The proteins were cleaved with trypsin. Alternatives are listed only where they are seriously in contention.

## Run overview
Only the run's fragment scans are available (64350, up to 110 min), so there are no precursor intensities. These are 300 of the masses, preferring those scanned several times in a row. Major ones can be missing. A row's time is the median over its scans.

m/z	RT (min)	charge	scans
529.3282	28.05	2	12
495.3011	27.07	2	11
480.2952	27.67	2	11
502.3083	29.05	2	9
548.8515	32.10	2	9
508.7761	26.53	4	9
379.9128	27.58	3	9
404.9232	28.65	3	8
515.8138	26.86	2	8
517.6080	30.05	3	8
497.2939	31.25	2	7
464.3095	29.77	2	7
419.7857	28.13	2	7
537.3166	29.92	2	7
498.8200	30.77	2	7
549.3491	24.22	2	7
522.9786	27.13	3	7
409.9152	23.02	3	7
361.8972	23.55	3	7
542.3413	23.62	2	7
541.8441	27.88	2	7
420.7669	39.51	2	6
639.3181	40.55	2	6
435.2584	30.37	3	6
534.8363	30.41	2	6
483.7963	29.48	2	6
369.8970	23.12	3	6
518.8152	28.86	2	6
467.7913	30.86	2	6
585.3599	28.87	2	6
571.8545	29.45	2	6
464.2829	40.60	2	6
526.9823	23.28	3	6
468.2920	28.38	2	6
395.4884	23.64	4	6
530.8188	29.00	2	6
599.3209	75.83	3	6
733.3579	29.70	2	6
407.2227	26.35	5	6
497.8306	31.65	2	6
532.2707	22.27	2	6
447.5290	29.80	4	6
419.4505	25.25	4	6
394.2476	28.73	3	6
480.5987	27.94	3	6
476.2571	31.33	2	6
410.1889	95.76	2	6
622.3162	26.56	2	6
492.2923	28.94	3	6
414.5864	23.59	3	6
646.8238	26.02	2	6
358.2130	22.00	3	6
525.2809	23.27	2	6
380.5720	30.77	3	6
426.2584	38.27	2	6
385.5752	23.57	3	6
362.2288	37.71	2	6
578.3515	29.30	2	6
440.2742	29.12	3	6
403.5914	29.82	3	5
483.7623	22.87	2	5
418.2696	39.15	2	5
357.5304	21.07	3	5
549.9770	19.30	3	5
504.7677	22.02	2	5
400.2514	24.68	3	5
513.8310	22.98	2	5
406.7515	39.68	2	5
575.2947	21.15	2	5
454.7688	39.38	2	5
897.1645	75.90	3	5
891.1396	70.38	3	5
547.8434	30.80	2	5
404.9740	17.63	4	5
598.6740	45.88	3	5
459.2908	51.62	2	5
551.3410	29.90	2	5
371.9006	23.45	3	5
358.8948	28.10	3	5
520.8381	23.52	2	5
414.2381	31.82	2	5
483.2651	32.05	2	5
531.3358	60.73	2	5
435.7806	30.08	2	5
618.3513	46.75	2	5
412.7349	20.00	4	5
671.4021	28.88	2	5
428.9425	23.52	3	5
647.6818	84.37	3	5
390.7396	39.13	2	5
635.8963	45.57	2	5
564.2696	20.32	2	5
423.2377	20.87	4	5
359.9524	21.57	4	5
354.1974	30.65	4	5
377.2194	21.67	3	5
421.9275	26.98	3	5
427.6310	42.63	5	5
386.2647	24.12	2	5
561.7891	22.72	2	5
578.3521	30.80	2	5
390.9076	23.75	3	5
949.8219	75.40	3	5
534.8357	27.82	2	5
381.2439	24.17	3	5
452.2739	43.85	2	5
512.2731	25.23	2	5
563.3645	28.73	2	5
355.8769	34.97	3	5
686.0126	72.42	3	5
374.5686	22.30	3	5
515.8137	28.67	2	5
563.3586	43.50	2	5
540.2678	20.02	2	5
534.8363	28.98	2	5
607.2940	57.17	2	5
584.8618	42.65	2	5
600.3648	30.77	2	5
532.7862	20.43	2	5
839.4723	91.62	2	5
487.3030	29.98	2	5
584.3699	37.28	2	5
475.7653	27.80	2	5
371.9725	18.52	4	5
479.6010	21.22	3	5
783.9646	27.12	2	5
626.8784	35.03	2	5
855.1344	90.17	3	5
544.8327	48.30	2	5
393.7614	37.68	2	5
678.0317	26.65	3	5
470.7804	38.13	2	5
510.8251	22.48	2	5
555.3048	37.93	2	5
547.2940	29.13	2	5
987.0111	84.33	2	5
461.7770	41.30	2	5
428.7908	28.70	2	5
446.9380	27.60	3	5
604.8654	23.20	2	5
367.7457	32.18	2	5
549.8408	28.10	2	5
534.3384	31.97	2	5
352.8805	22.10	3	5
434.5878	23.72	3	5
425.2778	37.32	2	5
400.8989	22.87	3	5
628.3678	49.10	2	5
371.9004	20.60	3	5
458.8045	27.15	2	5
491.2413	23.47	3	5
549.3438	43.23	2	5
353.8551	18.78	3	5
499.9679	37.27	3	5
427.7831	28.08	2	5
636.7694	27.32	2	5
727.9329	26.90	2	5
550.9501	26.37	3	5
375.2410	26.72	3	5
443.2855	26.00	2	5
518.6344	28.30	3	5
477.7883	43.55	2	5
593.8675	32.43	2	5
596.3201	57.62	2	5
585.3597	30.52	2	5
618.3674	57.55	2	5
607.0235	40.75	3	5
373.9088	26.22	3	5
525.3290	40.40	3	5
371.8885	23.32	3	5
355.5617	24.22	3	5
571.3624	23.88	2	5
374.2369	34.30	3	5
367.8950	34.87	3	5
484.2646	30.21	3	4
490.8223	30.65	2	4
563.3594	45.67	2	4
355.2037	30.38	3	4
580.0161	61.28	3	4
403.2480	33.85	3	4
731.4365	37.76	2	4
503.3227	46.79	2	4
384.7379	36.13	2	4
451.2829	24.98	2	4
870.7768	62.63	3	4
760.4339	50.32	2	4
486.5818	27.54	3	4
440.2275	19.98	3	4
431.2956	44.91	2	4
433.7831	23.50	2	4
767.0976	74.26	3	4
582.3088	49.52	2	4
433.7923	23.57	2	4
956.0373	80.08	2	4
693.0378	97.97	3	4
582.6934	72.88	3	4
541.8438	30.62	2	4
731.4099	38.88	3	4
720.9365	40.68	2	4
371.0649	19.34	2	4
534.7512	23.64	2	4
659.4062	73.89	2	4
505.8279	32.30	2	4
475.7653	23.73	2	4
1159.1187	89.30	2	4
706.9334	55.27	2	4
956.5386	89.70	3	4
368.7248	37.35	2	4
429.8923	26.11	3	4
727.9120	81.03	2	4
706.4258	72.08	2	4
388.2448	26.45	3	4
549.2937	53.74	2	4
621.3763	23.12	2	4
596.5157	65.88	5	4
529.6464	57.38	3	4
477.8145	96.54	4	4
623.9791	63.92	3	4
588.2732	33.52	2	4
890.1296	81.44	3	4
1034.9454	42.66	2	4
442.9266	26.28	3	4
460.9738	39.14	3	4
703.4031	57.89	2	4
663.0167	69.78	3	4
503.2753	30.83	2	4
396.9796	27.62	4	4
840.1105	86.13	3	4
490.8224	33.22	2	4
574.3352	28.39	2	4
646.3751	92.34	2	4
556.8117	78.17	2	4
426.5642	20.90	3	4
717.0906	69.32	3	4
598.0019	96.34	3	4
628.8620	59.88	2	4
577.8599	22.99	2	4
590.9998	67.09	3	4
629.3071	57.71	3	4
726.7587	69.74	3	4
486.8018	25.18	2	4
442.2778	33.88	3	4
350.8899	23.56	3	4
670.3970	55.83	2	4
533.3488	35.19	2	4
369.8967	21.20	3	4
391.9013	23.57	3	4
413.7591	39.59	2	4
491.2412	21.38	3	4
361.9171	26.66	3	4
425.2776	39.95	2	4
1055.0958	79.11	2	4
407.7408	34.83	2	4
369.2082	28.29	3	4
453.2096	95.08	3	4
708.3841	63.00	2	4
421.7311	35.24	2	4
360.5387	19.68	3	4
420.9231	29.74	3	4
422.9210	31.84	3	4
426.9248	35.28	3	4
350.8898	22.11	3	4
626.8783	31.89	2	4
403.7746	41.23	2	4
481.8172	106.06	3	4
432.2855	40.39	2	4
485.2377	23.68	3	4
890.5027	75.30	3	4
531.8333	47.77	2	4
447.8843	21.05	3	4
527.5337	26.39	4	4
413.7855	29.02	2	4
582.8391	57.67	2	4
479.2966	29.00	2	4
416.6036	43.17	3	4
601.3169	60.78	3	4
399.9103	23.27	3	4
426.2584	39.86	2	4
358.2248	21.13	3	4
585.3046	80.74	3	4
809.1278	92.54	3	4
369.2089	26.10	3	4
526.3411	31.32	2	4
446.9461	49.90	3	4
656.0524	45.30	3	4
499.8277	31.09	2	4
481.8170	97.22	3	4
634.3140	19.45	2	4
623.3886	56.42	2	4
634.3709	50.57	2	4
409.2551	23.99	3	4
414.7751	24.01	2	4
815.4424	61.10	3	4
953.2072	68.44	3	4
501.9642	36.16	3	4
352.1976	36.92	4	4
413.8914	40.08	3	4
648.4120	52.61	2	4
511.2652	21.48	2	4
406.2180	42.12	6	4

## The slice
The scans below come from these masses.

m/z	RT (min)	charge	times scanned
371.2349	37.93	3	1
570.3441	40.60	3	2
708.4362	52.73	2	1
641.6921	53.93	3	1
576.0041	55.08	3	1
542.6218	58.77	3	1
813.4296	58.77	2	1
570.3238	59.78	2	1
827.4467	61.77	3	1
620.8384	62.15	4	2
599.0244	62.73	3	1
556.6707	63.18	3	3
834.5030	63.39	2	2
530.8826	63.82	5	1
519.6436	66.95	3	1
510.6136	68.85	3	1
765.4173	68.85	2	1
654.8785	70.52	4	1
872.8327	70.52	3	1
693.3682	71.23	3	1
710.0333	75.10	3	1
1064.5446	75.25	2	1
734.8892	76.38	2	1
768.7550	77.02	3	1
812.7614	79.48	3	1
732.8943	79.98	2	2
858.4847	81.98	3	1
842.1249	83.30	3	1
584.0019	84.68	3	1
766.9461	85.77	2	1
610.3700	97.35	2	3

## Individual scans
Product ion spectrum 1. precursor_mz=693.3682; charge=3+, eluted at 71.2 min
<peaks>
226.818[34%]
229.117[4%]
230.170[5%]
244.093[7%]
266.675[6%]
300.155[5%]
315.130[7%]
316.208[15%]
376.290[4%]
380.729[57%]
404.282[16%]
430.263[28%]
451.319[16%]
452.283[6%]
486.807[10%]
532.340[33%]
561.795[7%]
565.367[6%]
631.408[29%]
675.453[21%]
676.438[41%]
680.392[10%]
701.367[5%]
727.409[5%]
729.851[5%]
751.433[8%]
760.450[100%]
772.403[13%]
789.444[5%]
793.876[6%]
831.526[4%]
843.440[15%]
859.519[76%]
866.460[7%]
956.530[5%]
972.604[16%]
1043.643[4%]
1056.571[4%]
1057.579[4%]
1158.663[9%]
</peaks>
Candidate peptides:
1) [+304.2071]-FLDADGQALAANGGNLAR [90%]
Annotation: 452.283 [b1]; 565.367 [b2]; 680.392 [b3]; 701.367 [y7]; 751.433 [b4]; 772.403 [y8]; 843.440 [y9]; 866.460 [b5]; 956.530 [y10]

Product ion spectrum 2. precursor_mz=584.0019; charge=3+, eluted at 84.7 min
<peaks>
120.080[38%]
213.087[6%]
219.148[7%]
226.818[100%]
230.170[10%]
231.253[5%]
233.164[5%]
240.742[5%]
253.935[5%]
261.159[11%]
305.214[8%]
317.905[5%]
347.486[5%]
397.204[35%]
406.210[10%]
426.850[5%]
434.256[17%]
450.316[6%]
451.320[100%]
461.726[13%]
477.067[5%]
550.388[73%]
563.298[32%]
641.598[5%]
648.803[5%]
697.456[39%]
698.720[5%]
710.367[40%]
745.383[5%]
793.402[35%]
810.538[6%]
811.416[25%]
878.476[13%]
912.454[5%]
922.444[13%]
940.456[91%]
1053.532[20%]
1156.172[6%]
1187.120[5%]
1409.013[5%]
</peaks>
Candidate peptides:
1) [+304.2071]-Q[+0.9840]EFTELFVK[+304.2071] [99%]
Annotation: 120.080 [imm(F)]; 233.164 [internal LF-CO]; 261.159 [internal LF]; 305.214 [tag ion]; 434.256 [b1]; 451.320 [y1]; 550.388 [y2]; 563.298 [b2]; 697.456 [y3]; 710.367 [b3]; 793.402 [b4-H2O]; 810.538 [y4]; 811.416 [b4]; 922.444 [b5-H2O]; 940.456 [b5]; 1053.532 [b6]

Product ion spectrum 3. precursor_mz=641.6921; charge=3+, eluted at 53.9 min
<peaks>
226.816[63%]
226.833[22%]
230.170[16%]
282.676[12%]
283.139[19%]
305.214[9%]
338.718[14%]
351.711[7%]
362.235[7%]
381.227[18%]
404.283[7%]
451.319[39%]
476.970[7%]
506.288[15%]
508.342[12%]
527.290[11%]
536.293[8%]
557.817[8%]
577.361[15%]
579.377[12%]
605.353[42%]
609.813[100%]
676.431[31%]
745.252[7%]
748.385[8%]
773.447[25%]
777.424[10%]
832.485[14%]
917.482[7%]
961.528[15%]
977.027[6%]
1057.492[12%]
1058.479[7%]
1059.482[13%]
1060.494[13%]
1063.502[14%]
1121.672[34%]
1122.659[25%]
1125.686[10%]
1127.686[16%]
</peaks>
Candidate peptides:
1) [+304.2071]-SNVPALEAC[+57.0215]PQK[+304.2071] at M+1 [99%]
Annotation: 305.214 [tag ion]; 338.718 [y3(2+)]; 451.319 [y1]; 506.288 [b2]; 577.361 [a3]; 579.377 [y2]; 605.353 [b3]; 676.431 [y3]; 773.447 [b5]

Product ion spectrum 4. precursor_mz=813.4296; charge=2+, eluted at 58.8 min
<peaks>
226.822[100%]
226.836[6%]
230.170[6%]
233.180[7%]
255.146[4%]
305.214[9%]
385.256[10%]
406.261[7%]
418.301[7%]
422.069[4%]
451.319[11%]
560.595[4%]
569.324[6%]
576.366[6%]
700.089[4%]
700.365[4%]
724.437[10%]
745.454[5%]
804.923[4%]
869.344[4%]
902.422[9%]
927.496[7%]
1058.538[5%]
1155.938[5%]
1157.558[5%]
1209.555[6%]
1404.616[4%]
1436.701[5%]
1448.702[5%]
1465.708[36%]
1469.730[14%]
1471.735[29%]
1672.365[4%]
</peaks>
Candidate peptides:
1) [+304.2071]-TYMSDC[+57.0215]LK[+304.2071] [90%]
Annotation: 305.214 [tag ion]; 406.261 [b1]; 451.319 [y1]; 569.324 [b2]; 700.365 [b3]; 724.437 [y3]; 804.923 [p-NH3(2+)]; 902.422 [b5]

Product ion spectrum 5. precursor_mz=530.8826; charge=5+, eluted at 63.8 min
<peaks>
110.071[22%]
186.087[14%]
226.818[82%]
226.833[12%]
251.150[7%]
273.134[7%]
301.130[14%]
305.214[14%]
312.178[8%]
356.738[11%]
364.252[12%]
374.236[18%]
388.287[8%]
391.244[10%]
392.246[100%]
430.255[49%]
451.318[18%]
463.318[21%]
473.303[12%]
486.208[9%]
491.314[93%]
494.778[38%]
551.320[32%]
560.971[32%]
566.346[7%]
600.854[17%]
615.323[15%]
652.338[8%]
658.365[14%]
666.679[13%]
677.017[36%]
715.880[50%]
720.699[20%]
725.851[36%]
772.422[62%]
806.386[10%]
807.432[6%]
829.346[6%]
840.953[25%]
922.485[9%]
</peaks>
Candidate peptides:
1) [+304.2071]-SVMGQYHLDDVLEHRDK[+304.2071] [99%]
Annotation: 110.071 [imm(H)]; 186.087 [internal GQ]; 251.150 [internal HL]; 273.134 [internal YH-CO]; 301.130 [internal YH]; 305.214 [tag ion]; 364.252 [a1]; 392.246 [b1]; 430.255 [y4(2+)]; 451.318 [y1]; 463.318 [a2]; 473.303 [b2-H2O]; 486.208 [internal GQYH]; 491.314 [b2]; 494.778 [y5(2+)]; 551.320 [y6(2+)]; 560.971 [y11(3+)]; 566.346 [y2]; 600.854 [y7(2+)]; 615.323 [y12(3+)]; 658.365 [y8(2+)]; 677.017 [y14(3+)]; 715.880 [y9(2+)]; 720.699 [y15(3+)]; 725.851 [b10(2+)]; 772.422 [y10(2+)]; 807.432 [b5]; 840.953 [y11(2+)]; 922.485 [y12(2+)]

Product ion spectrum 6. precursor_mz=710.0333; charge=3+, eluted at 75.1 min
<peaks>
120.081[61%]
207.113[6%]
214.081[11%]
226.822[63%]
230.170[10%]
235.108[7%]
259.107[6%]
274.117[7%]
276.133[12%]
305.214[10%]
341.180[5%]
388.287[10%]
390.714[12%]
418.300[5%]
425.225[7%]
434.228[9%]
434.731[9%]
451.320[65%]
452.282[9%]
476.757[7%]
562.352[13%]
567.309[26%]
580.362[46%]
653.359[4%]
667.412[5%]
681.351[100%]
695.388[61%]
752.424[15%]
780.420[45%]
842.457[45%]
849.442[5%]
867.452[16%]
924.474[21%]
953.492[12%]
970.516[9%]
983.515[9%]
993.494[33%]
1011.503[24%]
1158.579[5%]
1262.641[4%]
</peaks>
Candidate peptides:
1) [+304.2071]-FDNVSGSFQFDEK[+304.2071] [99%]
Annotation: 120.081 [imm(F)]; 207.113 [internal SF-CO]; 235.108 [internal SF]; 276.133 [internal FQ]; 305.214 [tag ion]; 451.320 [y1]; 452.282 [b1]; 476.757 [y5-H2O(2+)]; 562.352 [y2-H2O]; 567.309 [b2]; 580.362 [y2]; 653.359 [a3]; 681.351 [b3]; 695.388 [y3]; 752.424 [a4]; 780.420 [b4]; 842.457 [y4]; 849.442 [b5-H2O]; 867.452 [b5]; 924.474 [b6]; 953.492 [y5-NH3]; 970.516 [y5]; 983.515 [a7]; 993.494 [b7-H2O]; 1011.503 [b7]; 1158.579 [b8]

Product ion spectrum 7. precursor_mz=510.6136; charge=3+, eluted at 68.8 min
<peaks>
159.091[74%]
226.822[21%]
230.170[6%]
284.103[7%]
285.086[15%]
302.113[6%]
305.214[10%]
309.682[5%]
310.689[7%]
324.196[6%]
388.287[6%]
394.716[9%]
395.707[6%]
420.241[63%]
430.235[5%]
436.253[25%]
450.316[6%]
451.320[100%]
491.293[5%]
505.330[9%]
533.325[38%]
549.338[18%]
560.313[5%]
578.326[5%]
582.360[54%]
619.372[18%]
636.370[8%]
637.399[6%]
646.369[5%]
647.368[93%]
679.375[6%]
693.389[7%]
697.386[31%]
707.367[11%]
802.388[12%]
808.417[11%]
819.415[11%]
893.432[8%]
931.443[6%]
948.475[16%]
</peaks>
Candidate peptides:
1) [+304.2071]-DINWDMK[+304.2071] [98%]
Annotation: 159.091 [imm(W)]; 302.113 [internal WD]; 305.214 [tag ion]; 420.241 [b1]; 451.320 [y1]; 505.330 [a2]; 533.325 [b2]; 582.360 [y2]; 619.372 [a3]; 647.368 [b3]; 679.375 [y3-H2O]; 697.386 [y3]; 931.443 [b5-NH3]; 948.475 [b5]

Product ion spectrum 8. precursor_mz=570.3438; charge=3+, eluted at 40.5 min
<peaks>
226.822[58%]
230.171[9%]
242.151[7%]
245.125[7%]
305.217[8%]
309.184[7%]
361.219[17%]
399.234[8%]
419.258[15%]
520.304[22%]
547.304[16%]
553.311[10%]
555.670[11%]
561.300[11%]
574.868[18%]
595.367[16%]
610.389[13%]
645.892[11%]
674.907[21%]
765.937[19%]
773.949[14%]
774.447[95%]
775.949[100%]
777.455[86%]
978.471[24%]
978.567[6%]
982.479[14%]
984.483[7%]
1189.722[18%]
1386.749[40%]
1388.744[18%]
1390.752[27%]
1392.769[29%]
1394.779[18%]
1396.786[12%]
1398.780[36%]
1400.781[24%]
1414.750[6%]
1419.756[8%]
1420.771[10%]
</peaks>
Candidate peptides:
1) [+304.2071]-NTPVK[+304.2071]AEVSR [99%]
Annotation: 245.125 [y2-NH3]; 305.217 [tag ion]; 361.219 [y3]; 419.258 [b1]; 520.304 [b2]; 561.300 [y5]; 574.868 [b5(2+)]; 595.367 [y8(2+)]; 610.389 [b6(2+)]; 645.892 [y9(2+)]; 674.907 [b7(2+)]; 1189.722 [y8]

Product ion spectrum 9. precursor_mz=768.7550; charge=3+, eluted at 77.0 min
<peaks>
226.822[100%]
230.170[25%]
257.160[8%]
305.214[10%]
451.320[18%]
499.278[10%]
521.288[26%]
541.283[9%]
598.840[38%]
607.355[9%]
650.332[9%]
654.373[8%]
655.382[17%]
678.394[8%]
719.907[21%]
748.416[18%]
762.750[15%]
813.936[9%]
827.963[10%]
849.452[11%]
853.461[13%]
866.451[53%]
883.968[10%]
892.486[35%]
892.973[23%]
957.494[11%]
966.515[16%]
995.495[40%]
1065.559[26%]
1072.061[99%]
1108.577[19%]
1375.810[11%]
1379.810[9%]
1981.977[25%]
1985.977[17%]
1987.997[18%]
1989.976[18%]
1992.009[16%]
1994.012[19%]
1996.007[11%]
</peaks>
Candidate peptides:
1) [+304.2071]-TDENK[+304.2071]IEGMASFVVR [99%]
Annotation: 257.160 [y2-NH3]; 305.214 [tag ion]; 521.288 [b2]; 598.840 [b5(2+)]; 607.355 [y5]; 650.332 [b3]; 655.382 [b6(2+)]; 678.394 [y6]; 719.907 [b7(2+)]; 748.416 [b8(2+)]; 762.750 [p-H2O(3+)]; 813.936 [b9(2+)]; 827.963 [y12(2+)]; 849.452 [b10(2+)]; 866.451 [y8]; 883.968 [b11-H2O(2+)]; 892.486 [y13(2+)]; 892.973 [b11(2+)]; 957.494 [b12-H2O(2+)]; 966.515 [b12(2+)]; 995.495 [y9]; 1065.559 [b14(2+)]; 1108.577 [y10]

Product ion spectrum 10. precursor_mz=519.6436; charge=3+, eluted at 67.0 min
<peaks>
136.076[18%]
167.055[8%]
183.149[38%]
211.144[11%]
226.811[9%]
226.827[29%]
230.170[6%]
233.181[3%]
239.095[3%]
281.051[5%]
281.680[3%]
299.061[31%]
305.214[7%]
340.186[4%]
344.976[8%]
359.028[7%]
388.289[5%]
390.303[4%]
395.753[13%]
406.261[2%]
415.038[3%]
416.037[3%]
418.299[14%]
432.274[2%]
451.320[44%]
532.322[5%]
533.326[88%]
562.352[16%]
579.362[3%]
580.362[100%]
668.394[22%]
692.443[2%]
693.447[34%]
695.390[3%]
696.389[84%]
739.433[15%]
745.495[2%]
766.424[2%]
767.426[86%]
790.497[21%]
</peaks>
Candidate peptides:
1) [+304.2071]-LDYAPIEK[+304.2071] [99%]
Annotation: 136.076 [imm(Y)]; 183.149 [internal PI-CO]; 211.144 [internal PI]; 281.680 [y2-H2O(2+)]; 305.214 [tag ion]; 340.186 [internal PIE]; 390.303 [a1]; 395.753 [y4(2+)]; 418.299 [b1]; 451.320 [y1]; 533.326 [b2]; 562.352 [y2-H2O]; 580.362 [y2]; 668.394 [a3]; 693.447 [y3]; 696.389 [b3]; 739.433 [a4]; 767.426 [b4]; 790.497 [y4]

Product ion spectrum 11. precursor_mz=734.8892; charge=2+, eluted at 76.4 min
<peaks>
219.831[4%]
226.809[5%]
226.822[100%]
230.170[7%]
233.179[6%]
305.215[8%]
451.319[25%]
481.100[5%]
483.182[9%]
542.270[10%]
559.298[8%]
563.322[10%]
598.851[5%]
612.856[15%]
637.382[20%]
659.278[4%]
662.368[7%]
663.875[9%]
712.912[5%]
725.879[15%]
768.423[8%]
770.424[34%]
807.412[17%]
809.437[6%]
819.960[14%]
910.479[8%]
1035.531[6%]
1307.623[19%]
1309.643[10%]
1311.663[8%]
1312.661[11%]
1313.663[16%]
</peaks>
Candidate peptides:
1) [+304.2071]-EIDFTPPW[+3.9949]R [85%]
2) something else [15%]
Annotation: 305.215 [tag ion]; 542.270 [y4-NH3]; 559.298 [y4]; 662.368 [b3]; 725.879 [p-H2O(2+)]; 807.412 [y6]; 809.437 [b4]; 910.479 [b5]; 1035.531 [y8]

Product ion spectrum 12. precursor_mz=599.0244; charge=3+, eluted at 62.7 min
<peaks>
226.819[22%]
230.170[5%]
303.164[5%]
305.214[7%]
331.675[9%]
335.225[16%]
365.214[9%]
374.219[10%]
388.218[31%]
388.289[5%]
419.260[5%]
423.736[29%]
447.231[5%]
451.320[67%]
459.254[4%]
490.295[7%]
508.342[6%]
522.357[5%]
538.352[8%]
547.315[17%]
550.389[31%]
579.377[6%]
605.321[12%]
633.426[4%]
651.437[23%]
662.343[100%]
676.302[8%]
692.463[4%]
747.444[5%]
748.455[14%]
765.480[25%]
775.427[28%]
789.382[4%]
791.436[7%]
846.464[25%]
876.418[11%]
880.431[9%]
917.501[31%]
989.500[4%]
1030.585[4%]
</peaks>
Candidate peptides:
1) [+304.2071]-GGADGIAAINTVK[+304.2071] [99%]
Annotation: 305.214 [tag ion]; 419.260 [b2]; 451.320 [y1]; 490.295 [b3]; 550.389 [y2]; 605.321 [b4]; 633.426 [y3-H2O]; 651.437 [y3]; 662.343 [b5]; 748.455 [y4-NH3]; 765.480 [y4]; 775.427 [b6]; 846.464 [b7]; 917.501 [b8]; 1030.585 [b9]

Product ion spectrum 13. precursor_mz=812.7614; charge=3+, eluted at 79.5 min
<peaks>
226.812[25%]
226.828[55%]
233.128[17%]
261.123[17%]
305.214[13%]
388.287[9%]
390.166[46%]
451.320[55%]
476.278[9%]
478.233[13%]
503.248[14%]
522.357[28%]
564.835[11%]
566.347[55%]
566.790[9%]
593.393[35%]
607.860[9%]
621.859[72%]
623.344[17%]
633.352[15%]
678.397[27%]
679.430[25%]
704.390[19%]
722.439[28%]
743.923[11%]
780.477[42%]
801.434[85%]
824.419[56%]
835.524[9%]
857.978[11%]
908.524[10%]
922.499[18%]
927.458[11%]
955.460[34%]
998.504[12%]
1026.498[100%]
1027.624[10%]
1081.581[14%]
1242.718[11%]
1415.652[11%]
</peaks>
Candidate peptides:
1) [+304.2071]-NGFSNMAPYELQTLDK[+304.2071] [99%]
Annotation: 305.214 [tag ion]; 390.166 [internal PYE]; 451.320 [y1]; 476.278 [b2]; 503.248 [internal PYEL]; 566.347 [y2]; 623.344 [b3]; 679.430 [y3]; 780.477 [y4]; 824.419 [b5]; 955.460 [b6]; 998.504 [a7]; 1026.498 [b7]; 1415.652 [b10]
Another precursor seems to contribute: [+304.2071]-RNLPIETNIMDLEAAK[+304.2071]/3 at m/z 812.80, with 522.357 [y2]; 593.393 [y3]; 722.439 [y4]; 835.524 [y5]; 1027.624 [b6]; 1081.581 [y7]; 1242.718 [b8]

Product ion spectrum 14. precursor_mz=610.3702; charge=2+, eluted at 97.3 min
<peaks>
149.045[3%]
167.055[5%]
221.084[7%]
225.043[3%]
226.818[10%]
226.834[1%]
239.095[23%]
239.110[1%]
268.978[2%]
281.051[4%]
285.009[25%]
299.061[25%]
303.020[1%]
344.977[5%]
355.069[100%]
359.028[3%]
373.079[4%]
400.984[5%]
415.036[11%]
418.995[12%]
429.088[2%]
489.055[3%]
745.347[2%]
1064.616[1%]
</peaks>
Candidate peptides: unknown

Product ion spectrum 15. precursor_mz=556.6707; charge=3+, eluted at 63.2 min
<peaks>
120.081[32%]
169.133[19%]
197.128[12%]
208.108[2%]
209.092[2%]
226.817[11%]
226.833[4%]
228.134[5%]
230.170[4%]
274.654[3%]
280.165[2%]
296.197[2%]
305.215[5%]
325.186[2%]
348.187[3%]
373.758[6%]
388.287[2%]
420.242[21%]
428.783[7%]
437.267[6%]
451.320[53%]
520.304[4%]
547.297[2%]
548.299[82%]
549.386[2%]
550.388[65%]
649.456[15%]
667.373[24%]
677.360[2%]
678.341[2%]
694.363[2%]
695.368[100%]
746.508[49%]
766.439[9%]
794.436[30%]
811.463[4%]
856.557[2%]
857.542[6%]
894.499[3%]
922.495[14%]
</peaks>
Candidate peptides:
1) [+304.2071]-DQFVQPVVK[+304.2071] [99%]
Annotation: 120.081 [imm(F)]; 169.133 [internal PV-CO]; 197.128 [internal PV]; 228.134 [internal VQ]; 296.197 [internal PVV]; 305.215 [tag ion]; 325.186 [internal VQP]; 373.758 [y4(2+)]; 420.242 [b1]; 451.320 [y1]; 520.304 [a2]; 548.299 [b2]; 550.388 [y2]; 649.456 [y3]; 667.373 [a3]; 677.360 [b3-H2O]; 678.341 [b3-NH3]; 695.368 [b3]; 746.508 [y4]; 766.439 [a4]; 794.436 [b4]; 857.542 [y5-NH3]; 894.499 [a5]; 922.495 [b5]

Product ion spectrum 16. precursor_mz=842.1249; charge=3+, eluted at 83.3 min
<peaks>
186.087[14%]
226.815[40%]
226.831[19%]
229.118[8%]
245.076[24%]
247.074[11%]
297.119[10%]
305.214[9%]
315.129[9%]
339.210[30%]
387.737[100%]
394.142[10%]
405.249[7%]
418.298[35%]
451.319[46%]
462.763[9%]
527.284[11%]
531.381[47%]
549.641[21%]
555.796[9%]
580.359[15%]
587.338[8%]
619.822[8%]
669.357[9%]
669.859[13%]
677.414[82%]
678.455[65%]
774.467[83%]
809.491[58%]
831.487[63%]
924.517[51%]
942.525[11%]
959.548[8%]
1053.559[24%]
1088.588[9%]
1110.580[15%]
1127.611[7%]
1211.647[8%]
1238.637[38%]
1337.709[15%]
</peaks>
Candidate peptides:
1) [+304.2071]-ILFMDEGQVVEQGPPEK[+304.2071] [99%]
Annotation: 186.087 [internal GQ]; 229.118 [internal VE]; 245.076 [internal DE]; 247.074 [internal MD]; 297.119 [internal EGQ-H2O]; 305.214 [tag ion]; 315.129 [internal EGQ]; 339.210 [y3(2+)]; 387.737 [y4(2+)]; 394.142 [internal FMD]; 418.298 [b1]; 451.319 [y1]; 531.381 [b2]; 580.359 [y2]; 677.414 [y3]; 678.455 [b3]; 774.467 [y4]; 809.491 [b4]; 831.487 [y5]; 924.517 [b5]; 942.525 [y6-NH3]; 959.548 [y6]; 1053.559 [b6]; 1088.588 [y7]; 1110.580 [b7]; 1238.637 [b8]; 1337.709 [b9]

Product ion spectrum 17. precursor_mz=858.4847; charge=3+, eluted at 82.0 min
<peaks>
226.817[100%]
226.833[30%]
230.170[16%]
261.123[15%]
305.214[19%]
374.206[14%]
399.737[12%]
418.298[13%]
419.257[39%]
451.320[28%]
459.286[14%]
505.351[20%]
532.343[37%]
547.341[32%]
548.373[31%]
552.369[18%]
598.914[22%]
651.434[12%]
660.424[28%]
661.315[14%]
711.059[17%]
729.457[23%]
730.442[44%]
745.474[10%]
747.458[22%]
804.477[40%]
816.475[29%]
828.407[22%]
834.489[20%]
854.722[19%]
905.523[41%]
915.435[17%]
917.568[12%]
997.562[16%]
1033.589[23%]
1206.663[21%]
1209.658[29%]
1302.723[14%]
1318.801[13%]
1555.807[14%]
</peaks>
Candidate peptides:
1) [+304.2071]-SYSADSIQVLEGLEAVRK[+304.2071] [60%]
2) something else [40%]
Annotation: 305.214 [tag ion]; 451.320 [y1]; 828.407 [b5]; 915.435 [b6]; 1318.801 [y9]

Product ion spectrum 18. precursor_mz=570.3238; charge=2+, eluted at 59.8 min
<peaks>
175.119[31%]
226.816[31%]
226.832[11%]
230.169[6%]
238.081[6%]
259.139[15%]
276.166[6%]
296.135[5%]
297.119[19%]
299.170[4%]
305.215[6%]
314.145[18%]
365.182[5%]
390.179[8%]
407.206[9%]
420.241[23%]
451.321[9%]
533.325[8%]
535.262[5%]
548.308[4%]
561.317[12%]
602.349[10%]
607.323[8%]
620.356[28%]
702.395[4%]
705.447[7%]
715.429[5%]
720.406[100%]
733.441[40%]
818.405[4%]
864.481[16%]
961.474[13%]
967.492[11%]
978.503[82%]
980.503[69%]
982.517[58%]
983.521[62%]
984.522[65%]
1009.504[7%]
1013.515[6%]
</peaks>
Candidate peptides:
1) [+304.2071]-DLSLMTR [99%]
Annotation: 175.119 [y1]; 259.139 [y2-NH3]; 276.166 [y2]; 305.215 [tag ion]; 390.179 [y3-NH3]; 407.206 [y3]; 420.241 [b1]; 533.325 [b2]; 561.317 [p-H2O(2+)]; 602.349 [b3-H2O]; 607.323 [y5]; 620.356 [b3]; 702.395 [y6-H2O]; 705.447 [a4]; 715.429 [b4-H2O]; 720.406 [y6]; 733.441 [b4]; 864.481 [b5]

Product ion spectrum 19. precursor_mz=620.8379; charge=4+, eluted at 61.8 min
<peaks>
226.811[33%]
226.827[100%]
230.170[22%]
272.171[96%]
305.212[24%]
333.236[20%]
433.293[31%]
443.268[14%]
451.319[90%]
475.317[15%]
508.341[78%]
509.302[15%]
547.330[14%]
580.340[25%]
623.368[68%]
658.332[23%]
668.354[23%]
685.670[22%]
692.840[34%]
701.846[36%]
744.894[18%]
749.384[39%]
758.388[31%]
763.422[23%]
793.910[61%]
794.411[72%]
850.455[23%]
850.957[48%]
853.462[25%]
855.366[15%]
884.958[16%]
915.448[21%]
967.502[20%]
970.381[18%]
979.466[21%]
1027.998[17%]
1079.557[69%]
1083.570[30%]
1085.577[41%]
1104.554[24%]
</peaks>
Candidate peptides:
1) [+304.2071]-TFDTPTHPNSLALSADGK[+304.2071] [99%]
Annotation: 305.212 [tag ion]; 451.319 [y1]; 508.341 [y2]; 623.368 [y3]; 658.332 [b9(2+)]; 668.354 [b3]; 692.840 [b10-H2O(2+)]; 701.846 [b10(2+)]; 749.384 [b11-H2O(2+)]; 758.388 [b11(2+)]; 763.422 [y5-H2O]; 793.910 [b12(2+)]; 794.411 [b12(2+) M+1]; 850.455 [b13(2+)]; 884.958 [b14-H2O(2+)]; 967.502 [b6]; 1104.554 [b7]

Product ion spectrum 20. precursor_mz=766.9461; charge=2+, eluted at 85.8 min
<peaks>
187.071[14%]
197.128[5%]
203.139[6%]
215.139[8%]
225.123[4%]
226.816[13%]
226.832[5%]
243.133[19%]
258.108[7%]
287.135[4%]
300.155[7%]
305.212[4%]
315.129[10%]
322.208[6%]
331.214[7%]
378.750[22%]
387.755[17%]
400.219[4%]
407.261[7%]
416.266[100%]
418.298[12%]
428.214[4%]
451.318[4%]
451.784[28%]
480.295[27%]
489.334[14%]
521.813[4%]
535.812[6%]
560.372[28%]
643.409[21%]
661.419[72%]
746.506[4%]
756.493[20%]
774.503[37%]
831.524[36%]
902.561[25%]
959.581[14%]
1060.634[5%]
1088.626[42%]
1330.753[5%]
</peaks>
Candidate peptides:
1) [+304.2071]-LAATIGAGELEIA [99%]
Annotation: 187.071 [internal GE]; 197.128 [internal TI-H2O]; 203.139 [y2]; 215.139 [internal TI]; 225.123 [internal EL-H2O]; 243.133 [internal EL]; 258.108 [internal AGE]; 300.155 [internal GEL]; 305.212 [tag ion]; 315.129 [internal GAGE]; 418.298 [b1]; 489.334 [b2]; 560.372 [b3]; 643.409 [b4-H2O]; 661.419 [b4]; 746.506 [a5]; 756.493 [b5-H2O]; 774.503 [b5]; 831.524 [b6]; 902.561 [b7]; 959.581 [b8]; 1060.634 [a9]; 1088.626 [b9]; 1330.753 [b11]

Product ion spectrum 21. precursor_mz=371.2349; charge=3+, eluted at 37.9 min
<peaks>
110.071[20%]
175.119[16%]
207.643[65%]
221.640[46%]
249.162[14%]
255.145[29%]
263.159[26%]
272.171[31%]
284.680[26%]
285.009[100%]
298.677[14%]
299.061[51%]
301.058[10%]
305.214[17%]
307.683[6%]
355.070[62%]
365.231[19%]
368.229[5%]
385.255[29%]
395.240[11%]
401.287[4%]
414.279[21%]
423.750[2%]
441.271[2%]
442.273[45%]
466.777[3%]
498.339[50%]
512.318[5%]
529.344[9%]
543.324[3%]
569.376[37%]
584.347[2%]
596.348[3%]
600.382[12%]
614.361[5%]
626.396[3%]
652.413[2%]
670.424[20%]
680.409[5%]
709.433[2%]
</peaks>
Candidate peptides:
1) [+304.2071]-HTAIIPR [99%]
Annotation: 110.071 [imm(H)]; 175.119 [y1]; 221.640 [b1(2+)]; 255.145 [y2-NH3]; 263.159 [b2-H2O(2+)]; 272.171 [y2]; 298.677 [b3-H2O(2+)]; 305.214 [tag ion]; 307.683 [b3(2+)]; 365.231 [p-H2O(3+)]; 368.229 [y3-NH3]; 385.255 [y3]; 414.279 [a1]; 442.273 [b1]; 498.339 [y4]; 543.324 [b2]; 569.376 [y5]; 596.348 [b3-H2O]; 614.361 [b3]; 652.413 [y6-H2O]; 670.424 [y6]; 709.433 [b4-H2O]

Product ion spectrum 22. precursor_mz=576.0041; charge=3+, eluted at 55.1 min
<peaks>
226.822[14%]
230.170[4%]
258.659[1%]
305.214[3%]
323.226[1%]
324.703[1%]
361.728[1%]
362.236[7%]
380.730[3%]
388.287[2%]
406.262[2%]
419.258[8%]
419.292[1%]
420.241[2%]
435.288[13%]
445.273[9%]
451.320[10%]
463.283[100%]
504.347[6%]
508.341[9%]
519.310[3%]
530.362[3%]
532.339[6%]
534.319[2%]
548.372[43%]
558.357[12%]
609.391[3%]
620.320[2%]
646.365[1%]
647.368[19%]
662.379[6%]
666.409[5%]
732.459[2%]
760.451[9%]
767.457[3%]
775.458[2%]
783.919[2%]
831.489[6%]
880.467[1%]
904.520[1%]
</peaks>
Candidate peptides:
1) [+304.2071]-DVAGLAQTGTGK[+304.2071] [99%]
Annotation: 305.214 [tag ion]; 324.703 [y4-H2O(2+)]; 420.241 [b1]; 451.320 [y1]; 508.341 [y2]; 519.310 [b2]; 609.391 [y3]; 647.368 [b4]; 666.409 [y4]; 732.459 [a5]; 760.451 [b5]; 767.457 [y5]; 831.489 [b6]

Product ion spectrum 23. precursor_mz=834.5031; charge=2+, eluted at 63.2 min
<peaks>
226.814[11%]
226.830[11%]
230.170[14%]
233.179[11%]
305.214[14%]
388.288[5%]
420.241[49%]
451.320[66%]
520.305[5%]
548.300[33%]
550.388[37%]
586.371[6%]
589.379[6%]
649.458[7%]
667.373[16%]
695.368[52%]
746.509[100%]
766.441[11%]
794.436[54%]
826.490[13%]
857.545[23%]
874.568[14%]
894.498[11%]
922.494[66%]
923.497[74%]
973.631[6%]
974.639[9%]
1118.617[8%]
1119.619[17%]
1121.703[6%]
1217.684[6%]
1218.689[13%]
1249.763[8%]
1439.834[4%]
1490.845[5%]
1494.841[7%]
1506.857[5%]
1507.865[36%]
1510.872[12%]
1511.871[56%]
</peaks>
Same neutral mass as scan 15, in a different charge state and at about the same time. The peaks in common include scan 15's b2, b3, b4, b5, y1, y2, y3 and y4.
Candidate peptides:
1) [+304.2071]-DQFVQPVVK[+304.2071] [99%]
Annotation: 305.214 [tag ion]; 420.241 [b1]; 451.320 [y1]; 520.305 [a2]; 548.300 [b2]; 550.388 [y2]; 649.458 [y3]; 667.373 [a3]; 695.368 [b3]; 746.509 [y4]; 766.441 [a4]; 794.436 [b4]; 857.545 [y5-NH3]; 874.568 [y5]; 894.498 [a5]; 922.494 [b5]; 923.497 [b5 M+1]; 973.631 [y6]; 1118.617 [b7]; 1217.684 [b8]

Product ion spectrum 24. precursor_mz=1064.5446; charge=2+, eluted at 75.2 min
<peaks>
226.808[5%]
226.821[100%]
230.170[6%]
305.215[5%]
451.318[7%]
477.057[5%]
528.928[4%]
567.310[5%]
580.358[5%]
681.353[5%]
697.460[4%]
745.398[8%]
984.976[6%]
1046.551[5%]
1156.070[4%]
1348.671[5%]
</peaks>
Same neutral mass as scan 6, at another charge and at about the same time. Recurring here: scan 6's b2, b3, y1 and y2.
Candidate peptides:
1) [+304.2071]-FDNVSGSFQFDEK[+304.2071] [90%]
Annotation: 305.215 [tag ion]; 451.318 [y1]; 567.310 [b2]; 580.358 [y2]; 681.353 [b3]; 1348.671 [y9]

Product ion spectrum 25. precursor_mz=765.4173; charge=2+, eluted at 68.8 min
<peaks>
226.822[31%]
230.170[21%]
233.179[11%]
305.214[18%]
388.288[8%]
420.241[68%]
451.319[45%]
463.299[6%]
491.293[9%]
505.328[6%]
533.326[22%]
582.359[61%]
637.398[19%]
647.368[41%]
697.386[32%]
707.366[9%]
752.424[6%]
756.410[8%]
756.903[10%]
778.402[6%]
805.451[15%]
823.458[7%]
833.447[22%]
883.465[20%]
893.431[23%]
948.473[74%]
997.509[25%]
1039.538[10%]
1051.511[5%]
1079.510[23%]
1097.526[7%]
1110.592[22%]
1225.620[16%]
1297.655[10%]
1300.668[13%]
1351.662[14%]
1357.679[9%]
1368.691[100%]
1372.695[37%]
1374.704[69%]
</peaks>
Same neutral mass as scan 7, at another charge and at about the same time. Shared peaks include scan 7's b1, b2, b3, b5, y1, y2 and y3.
Candidate peptides:
1) [+304.2071]-DINWDMK[+304.2071] [99%]
Annotation: 305.214 [tag ion]; 420.241 [b1]; 451.319 [y1]; 505.328 [a2]; 533.326 [b2]; 582.359 [y2]; 647.368 [b3]; 697.386 [y3]; 756.410 [p-H2O(2+)]; 756.903 [p-NH3(2+)]; 805.451 [a4]; 833.447 [b4]; 883.465 [y4]; 948.473 [b5]; 997.509 [y5]; 1079.510 [b6]; 1110.592 [y6]

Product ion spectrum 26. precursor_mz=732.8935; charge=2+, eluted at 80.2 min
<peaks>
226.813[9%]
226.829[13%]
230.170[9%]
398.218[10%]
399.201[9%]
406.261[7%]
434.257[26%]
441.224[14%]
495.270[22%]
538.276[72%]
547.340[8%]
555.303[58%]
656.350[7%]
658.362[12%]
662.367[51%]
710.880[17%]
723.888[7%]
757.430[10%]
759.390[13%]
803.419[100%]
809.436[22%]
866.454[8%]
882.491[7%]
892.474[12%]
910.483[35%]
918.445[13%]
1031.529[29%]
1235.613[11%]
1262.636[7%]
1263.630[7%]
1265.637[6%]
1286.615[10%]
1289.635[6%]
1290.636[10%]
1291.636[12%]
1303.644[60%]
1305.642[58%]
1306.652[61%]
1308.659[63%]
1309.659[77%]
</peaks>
Relative to scan 11, the neutral mass is about 3.99 Da lighter. Recurring here: scan 11's b3, b4 and b5. Moved by the same mass: scan 11's y4 to 555.303, y6 to 803.419, y8 to 1031.529.
Candidate peptides:
1) [+304.2071]-EIDFTPPWR [99%]
Annotation: 406.261 [a1]; 434.257 [b1]; 441.224 [y3-NH3]; 538.276 [y4-NH3]; 547.340 [b2]; 555.303 [y4]; 656.350 [y5]; 662.367 [b3]; 723.888 [p-H2O(2+)]; 803.419 [y6]; 809.436 [b4]; 882.491 [a5]; 892.474 [b5-H2O]; 910.483 [b5]; 918.445 [y7]; 1031.529 [y8]

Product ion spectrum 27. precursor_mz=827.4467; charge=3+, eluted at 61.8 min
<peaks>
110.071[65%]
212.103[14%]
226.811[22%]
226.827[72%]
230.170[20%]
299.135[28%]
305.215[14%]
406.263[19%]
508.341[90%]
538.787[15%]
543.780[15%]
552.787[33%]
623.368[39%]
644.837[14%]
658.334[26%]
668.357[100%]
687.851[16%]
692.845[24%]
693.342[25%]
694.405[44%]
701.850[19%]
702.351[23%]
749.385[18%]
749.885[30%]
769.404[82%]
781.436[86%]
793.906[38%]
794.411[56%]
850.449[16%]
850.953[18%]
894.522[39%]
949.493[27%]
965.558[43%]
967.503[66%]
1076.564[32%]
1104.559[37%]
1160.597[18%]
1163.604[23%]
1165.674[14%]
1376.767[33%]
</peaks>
Same neutral mass as scan 19, in a different charge state and at about the same time. Recurring here: scan 19's b6, b7, b9(2+), b10(2+), b12(2+), b13(2+), y2 and y3.
Candidate peptides:
1) [+304.2071]-TFDTPTHPNSLALSADGK[+304.2071] [99%]
Annotation: 110.071 [imm(H)]; 212.103 [internal PN]; 299.135 [internal PNS]; 305.215 [tag ion]; 406.263 [b1]; 508.341 [y2]; 543.780 [b7-H2O(2+)]; 552.787 [b7(2+)]; 623.368 [y3]; 658.334 [b9(2+)]; 668.357 [b3]; 692.845 [b10-H2O(2+)]; 693.342 [b10-NH3(2+)]; 694.405 [y4]; 701.850 [b10(2+)]; 702.351 [b10(2+) M+1]; 749.385 [b11-H2O(2+)]; 749.885 [b11-NH3(2+)]; 769.404 [b4]; 781.436 [y5]; 793.906 [b12(2+)]; 794.411 [b12(2+) M+1]; 850.449 [b13(2+)]; 850.953 [b13(2+) M+1]; 894.522 [y6]; 949.493 [b6-H2O]; 965.558 [y7]; 967.503 [b6]; 1076.564 [a7]; 1104.559 [b7]; 1165.674 [y9]; 1376.767 [y11]

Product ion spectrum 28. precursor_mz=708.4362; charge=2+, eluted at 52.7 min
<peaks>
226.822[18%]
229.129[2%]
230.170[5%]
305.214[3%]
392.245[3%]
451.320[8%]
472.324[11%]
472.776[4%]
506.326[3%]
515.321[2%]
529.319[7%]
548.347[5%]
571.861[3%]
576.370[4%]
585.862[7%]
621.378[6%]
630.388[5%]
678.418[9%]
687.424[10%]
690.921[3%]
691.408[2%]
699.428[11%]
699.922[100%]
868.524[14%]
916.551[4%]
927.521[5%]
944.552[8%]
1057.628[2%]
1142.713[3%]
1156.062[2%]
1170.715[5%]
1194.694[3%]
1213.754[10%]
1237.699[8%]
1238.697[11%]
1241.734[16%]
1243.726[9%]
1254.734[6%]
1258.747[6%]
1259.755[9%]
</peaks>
Candidate peptides:
1) [+304.2071]-SRPAVELLAR [99%]
Annotation: 229.129 [y2-NH3]; 305.214 [tag ion]; 392.245 [b1]; 472.324 [y4]; 472.776 [b6(2+)]; 529.319 [b7(2+)]; 548.347 [b2]; 585.862 [b8(2+)]; 621.378 [b9(2+)]; 699.428 [p-H2O(2+)]; 699.922 [p-NH3(2+)]; 868.524 [y8]; 916.551 [a6]; 927.521 [b6-NH3]; 944.552 [b6]; 1057.628 [b7]; 1142.713 [a8]; 1170.715 [b8]

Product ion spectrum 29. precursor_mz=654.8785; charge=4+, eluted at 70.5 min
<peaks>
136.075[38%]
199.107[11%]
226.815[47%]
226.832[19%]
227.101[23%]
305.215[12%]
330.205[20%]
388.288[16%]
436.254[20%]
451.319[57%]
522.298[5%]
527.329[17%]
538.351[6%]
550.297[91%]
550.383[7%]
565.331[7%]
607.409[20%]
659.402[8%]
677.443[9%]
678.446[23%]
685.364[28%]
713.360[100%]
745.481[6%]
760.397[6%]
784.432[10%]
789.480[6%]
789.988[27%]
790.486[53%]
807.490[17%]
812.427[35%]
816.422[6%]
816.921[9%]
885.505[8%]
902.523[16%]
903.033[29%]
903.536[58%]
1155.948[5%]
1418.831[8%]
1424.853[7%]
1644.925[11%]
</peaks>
Candidate peptides:
1) [+304.2071]-MNYVPEPEK[+304.2071]IEAGVK[+304.2071] [99%]
Annotation: 136.075 [imm(Y)]; 199.107 [internal PE-CO]; 227.101 [internal PE]; 305.215 [tag ion]; 436.254 [b1]; 451.319 [y1]; 522.298 [a2]; 550.297 [b2]; 550.383 [y2]; 607.409 [y3]; 659.402 [internal PEK[+304.2071]]; 678.446 [y4]; 685.364 [a3]; 713.360 [b3]; 784.432 [a4]; 789.480 [y5-H2O]; 789.988 [y9(2+)]; 807.490 [y5]; 812.427 [b4]; 885.505 [internal PEPEK[+304.2071]]; 903.033 [y11(2+)]; 903.536 [y11(2+) M+1]

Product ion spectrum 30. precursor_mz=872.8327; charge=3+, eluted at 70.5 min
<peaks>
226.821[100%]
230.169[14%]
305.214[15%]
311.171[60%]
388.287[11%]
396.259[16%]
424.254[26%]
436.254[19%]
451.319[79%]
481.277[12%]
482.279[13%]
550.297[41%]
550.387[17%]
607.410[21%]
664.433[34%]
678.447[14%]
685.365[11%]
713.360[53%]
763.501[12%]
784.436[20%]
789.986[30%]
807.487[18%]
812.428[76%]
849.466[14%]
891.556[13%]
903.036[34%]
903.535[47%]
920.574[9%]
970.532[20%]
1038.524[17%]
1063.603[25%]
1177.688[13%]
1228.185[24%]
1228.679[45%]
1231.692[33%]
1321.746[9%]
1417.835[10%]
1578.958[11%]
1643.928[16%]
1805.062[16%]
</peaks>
The same neutral mass as scan 29, in a different charge state and at about the same time. The peaks in common include scan 29's b4, y1, y2, y3, y4, y5, y9(2+) and y11(2+).
Candidate peptides:
1) [+304.2071]-MNYVPEPEK[+304.2071]IEAGVK[+304.2071] [99%]
Annotation: 305.214 [tag ion]; 436.254 [b1]; 451.319 [y1]; 550.297 [b2]; 550.387 [y2]; 607.410 [y3]; 678.447 [y4]; 685.365 [a3]; 713.360 [b3]; 784.436 [a4]; 789.986 [y9(2+)]; 807.487 [y5]; 812.428 [b4]; 903.036 [y11(2+)]; 903.535 [y11(2+) M+1]; 920.574 [y6]; 1038.524 [b6]; 1578.958 [y9]; 1805.062 [y11]

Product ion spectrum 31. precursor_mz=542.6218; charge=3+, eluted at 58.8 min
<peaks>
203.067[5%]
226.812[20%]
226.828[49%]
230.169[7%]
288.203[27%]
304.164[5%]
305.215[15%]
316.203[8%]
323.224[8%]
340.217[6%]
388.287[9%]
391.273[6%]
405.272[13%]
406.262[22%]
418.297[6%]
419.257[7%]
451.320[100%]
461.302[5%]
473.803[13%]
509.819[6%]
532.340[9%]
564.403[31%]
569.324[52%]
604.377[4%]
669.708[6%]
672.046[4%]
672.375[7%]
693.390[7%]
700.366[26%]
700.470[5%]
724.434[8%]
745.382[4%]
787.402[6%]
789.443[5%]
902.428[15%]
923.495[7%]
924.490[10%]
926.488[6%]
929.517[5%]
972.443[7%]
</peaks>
Same neutral mass as scan 4, in a different charge state and at about the same time. Recurring here: scan 4's b1, b2, b3, b5, y1 and y3.
Candidate peptides:
1) [+304.2071]-TYMSDC[+57.0215]LK[+304.2071] [99%]
Annotation: 203.067 [internal SD]; 305.215 [tag ion]; 406.262 [b1]; 451.320 [y1]; 564.403 [y2]; 569.324 [b2]; 672.375 [a3]; 700.366 [b3]; 724.434 [y3]; 787.402 [b4]; 902.428 [b5]; 926.488 [y5]

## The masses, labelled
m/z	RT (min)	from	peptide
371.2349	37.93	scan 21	[+304.2071]-HTAIIPR
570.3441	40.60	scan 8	[+304.2071]-NTPVK[+304.2071]AEVSR
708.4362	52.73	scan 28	[+304.2071]-SRPAVELLAR
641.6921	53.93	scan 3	[+304.2071]-SNVPALEAC[+57.0215]PQK[+304.2071] at M+1
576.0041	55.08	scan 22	[+304.2071]-DVAGLAQTGTGK[+304.2071]
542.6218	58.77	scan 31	[+304.2071]-TYMSDC[+57.0215]LK[+304.2071]
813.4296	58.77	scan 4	[+304.2071]-TYMSDC[+57.0215]LK[+304.2071]
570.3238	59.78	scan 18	[+304.2071]-DLSLMTR
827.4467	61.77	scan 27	[+304.2071]-TFDTPTHPNSLALSADGK[+304.2071]
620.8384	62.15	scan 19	[+304.2071]-TFDTPTHPNSLALSADGK[+304.2071]
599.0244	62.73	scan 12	[+304.2071]-GGADGIAAINTVK[+304.2071]
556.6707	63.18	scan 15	[+304.2071]-DQFVQPVVK[+304.2071]
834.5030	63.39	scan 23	[+304.2071]-DQFVQPVVK[+304.2071]
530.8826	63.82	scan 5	[+304.2071]-SVMGQYHLDDVLEHRDK[+304.2071]
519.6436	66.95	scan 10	[+304.2071]-LDYAPIEK[+304.2071]
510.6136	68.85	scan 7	[+304.2071]-DINWDMK[+304.2071]
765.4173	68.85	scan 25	[+304.2071]-DINWDMK[+304.2071]
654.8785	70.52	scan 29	[+304.2071]-MNYVPEPEK[+304.2071]IEAGVK[+304.2071]
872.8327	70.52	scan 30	[+304.2071]-MNYVPEPEK[+304.2071]IEAGVK[+304.2071]
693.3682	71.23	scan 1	[+304.2071]-FLDADGQALAANGGNLAR
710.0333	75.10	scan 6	[+304.2071]-FDNVSGSFQFDEK[+304.2071]
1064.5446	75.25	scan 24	[+304.2071]-FDNVSGSFQFDEK[+304.2071]
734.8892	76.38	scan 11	[+304.2071]-EIDFTPPW[+3.9949]R
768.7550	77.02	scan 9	[+304.2071]-TDENK[+304.2071]IEGMASFVVR
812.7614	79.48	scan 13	[+304.2071]-NGFSNMAPYELQTLDK[+304.2071]
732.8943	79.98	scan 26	[+304.2071]-EIDFTPPWR
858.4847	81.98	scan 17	[+304.2071]-SYSADSIQVLEGLEAVRK[+304.2071] (uncertain)
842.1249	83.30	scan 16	[+304.2071]-ILFMDEGQVVEQGPPEK[+304.2071]
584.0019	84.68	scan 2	[+304.2071]-Q[+0.9840]EFTELFVK[+304.2071]
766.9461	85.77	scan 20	[+304.2071]-LAATIGAGELEIA
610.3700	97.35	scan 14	unknown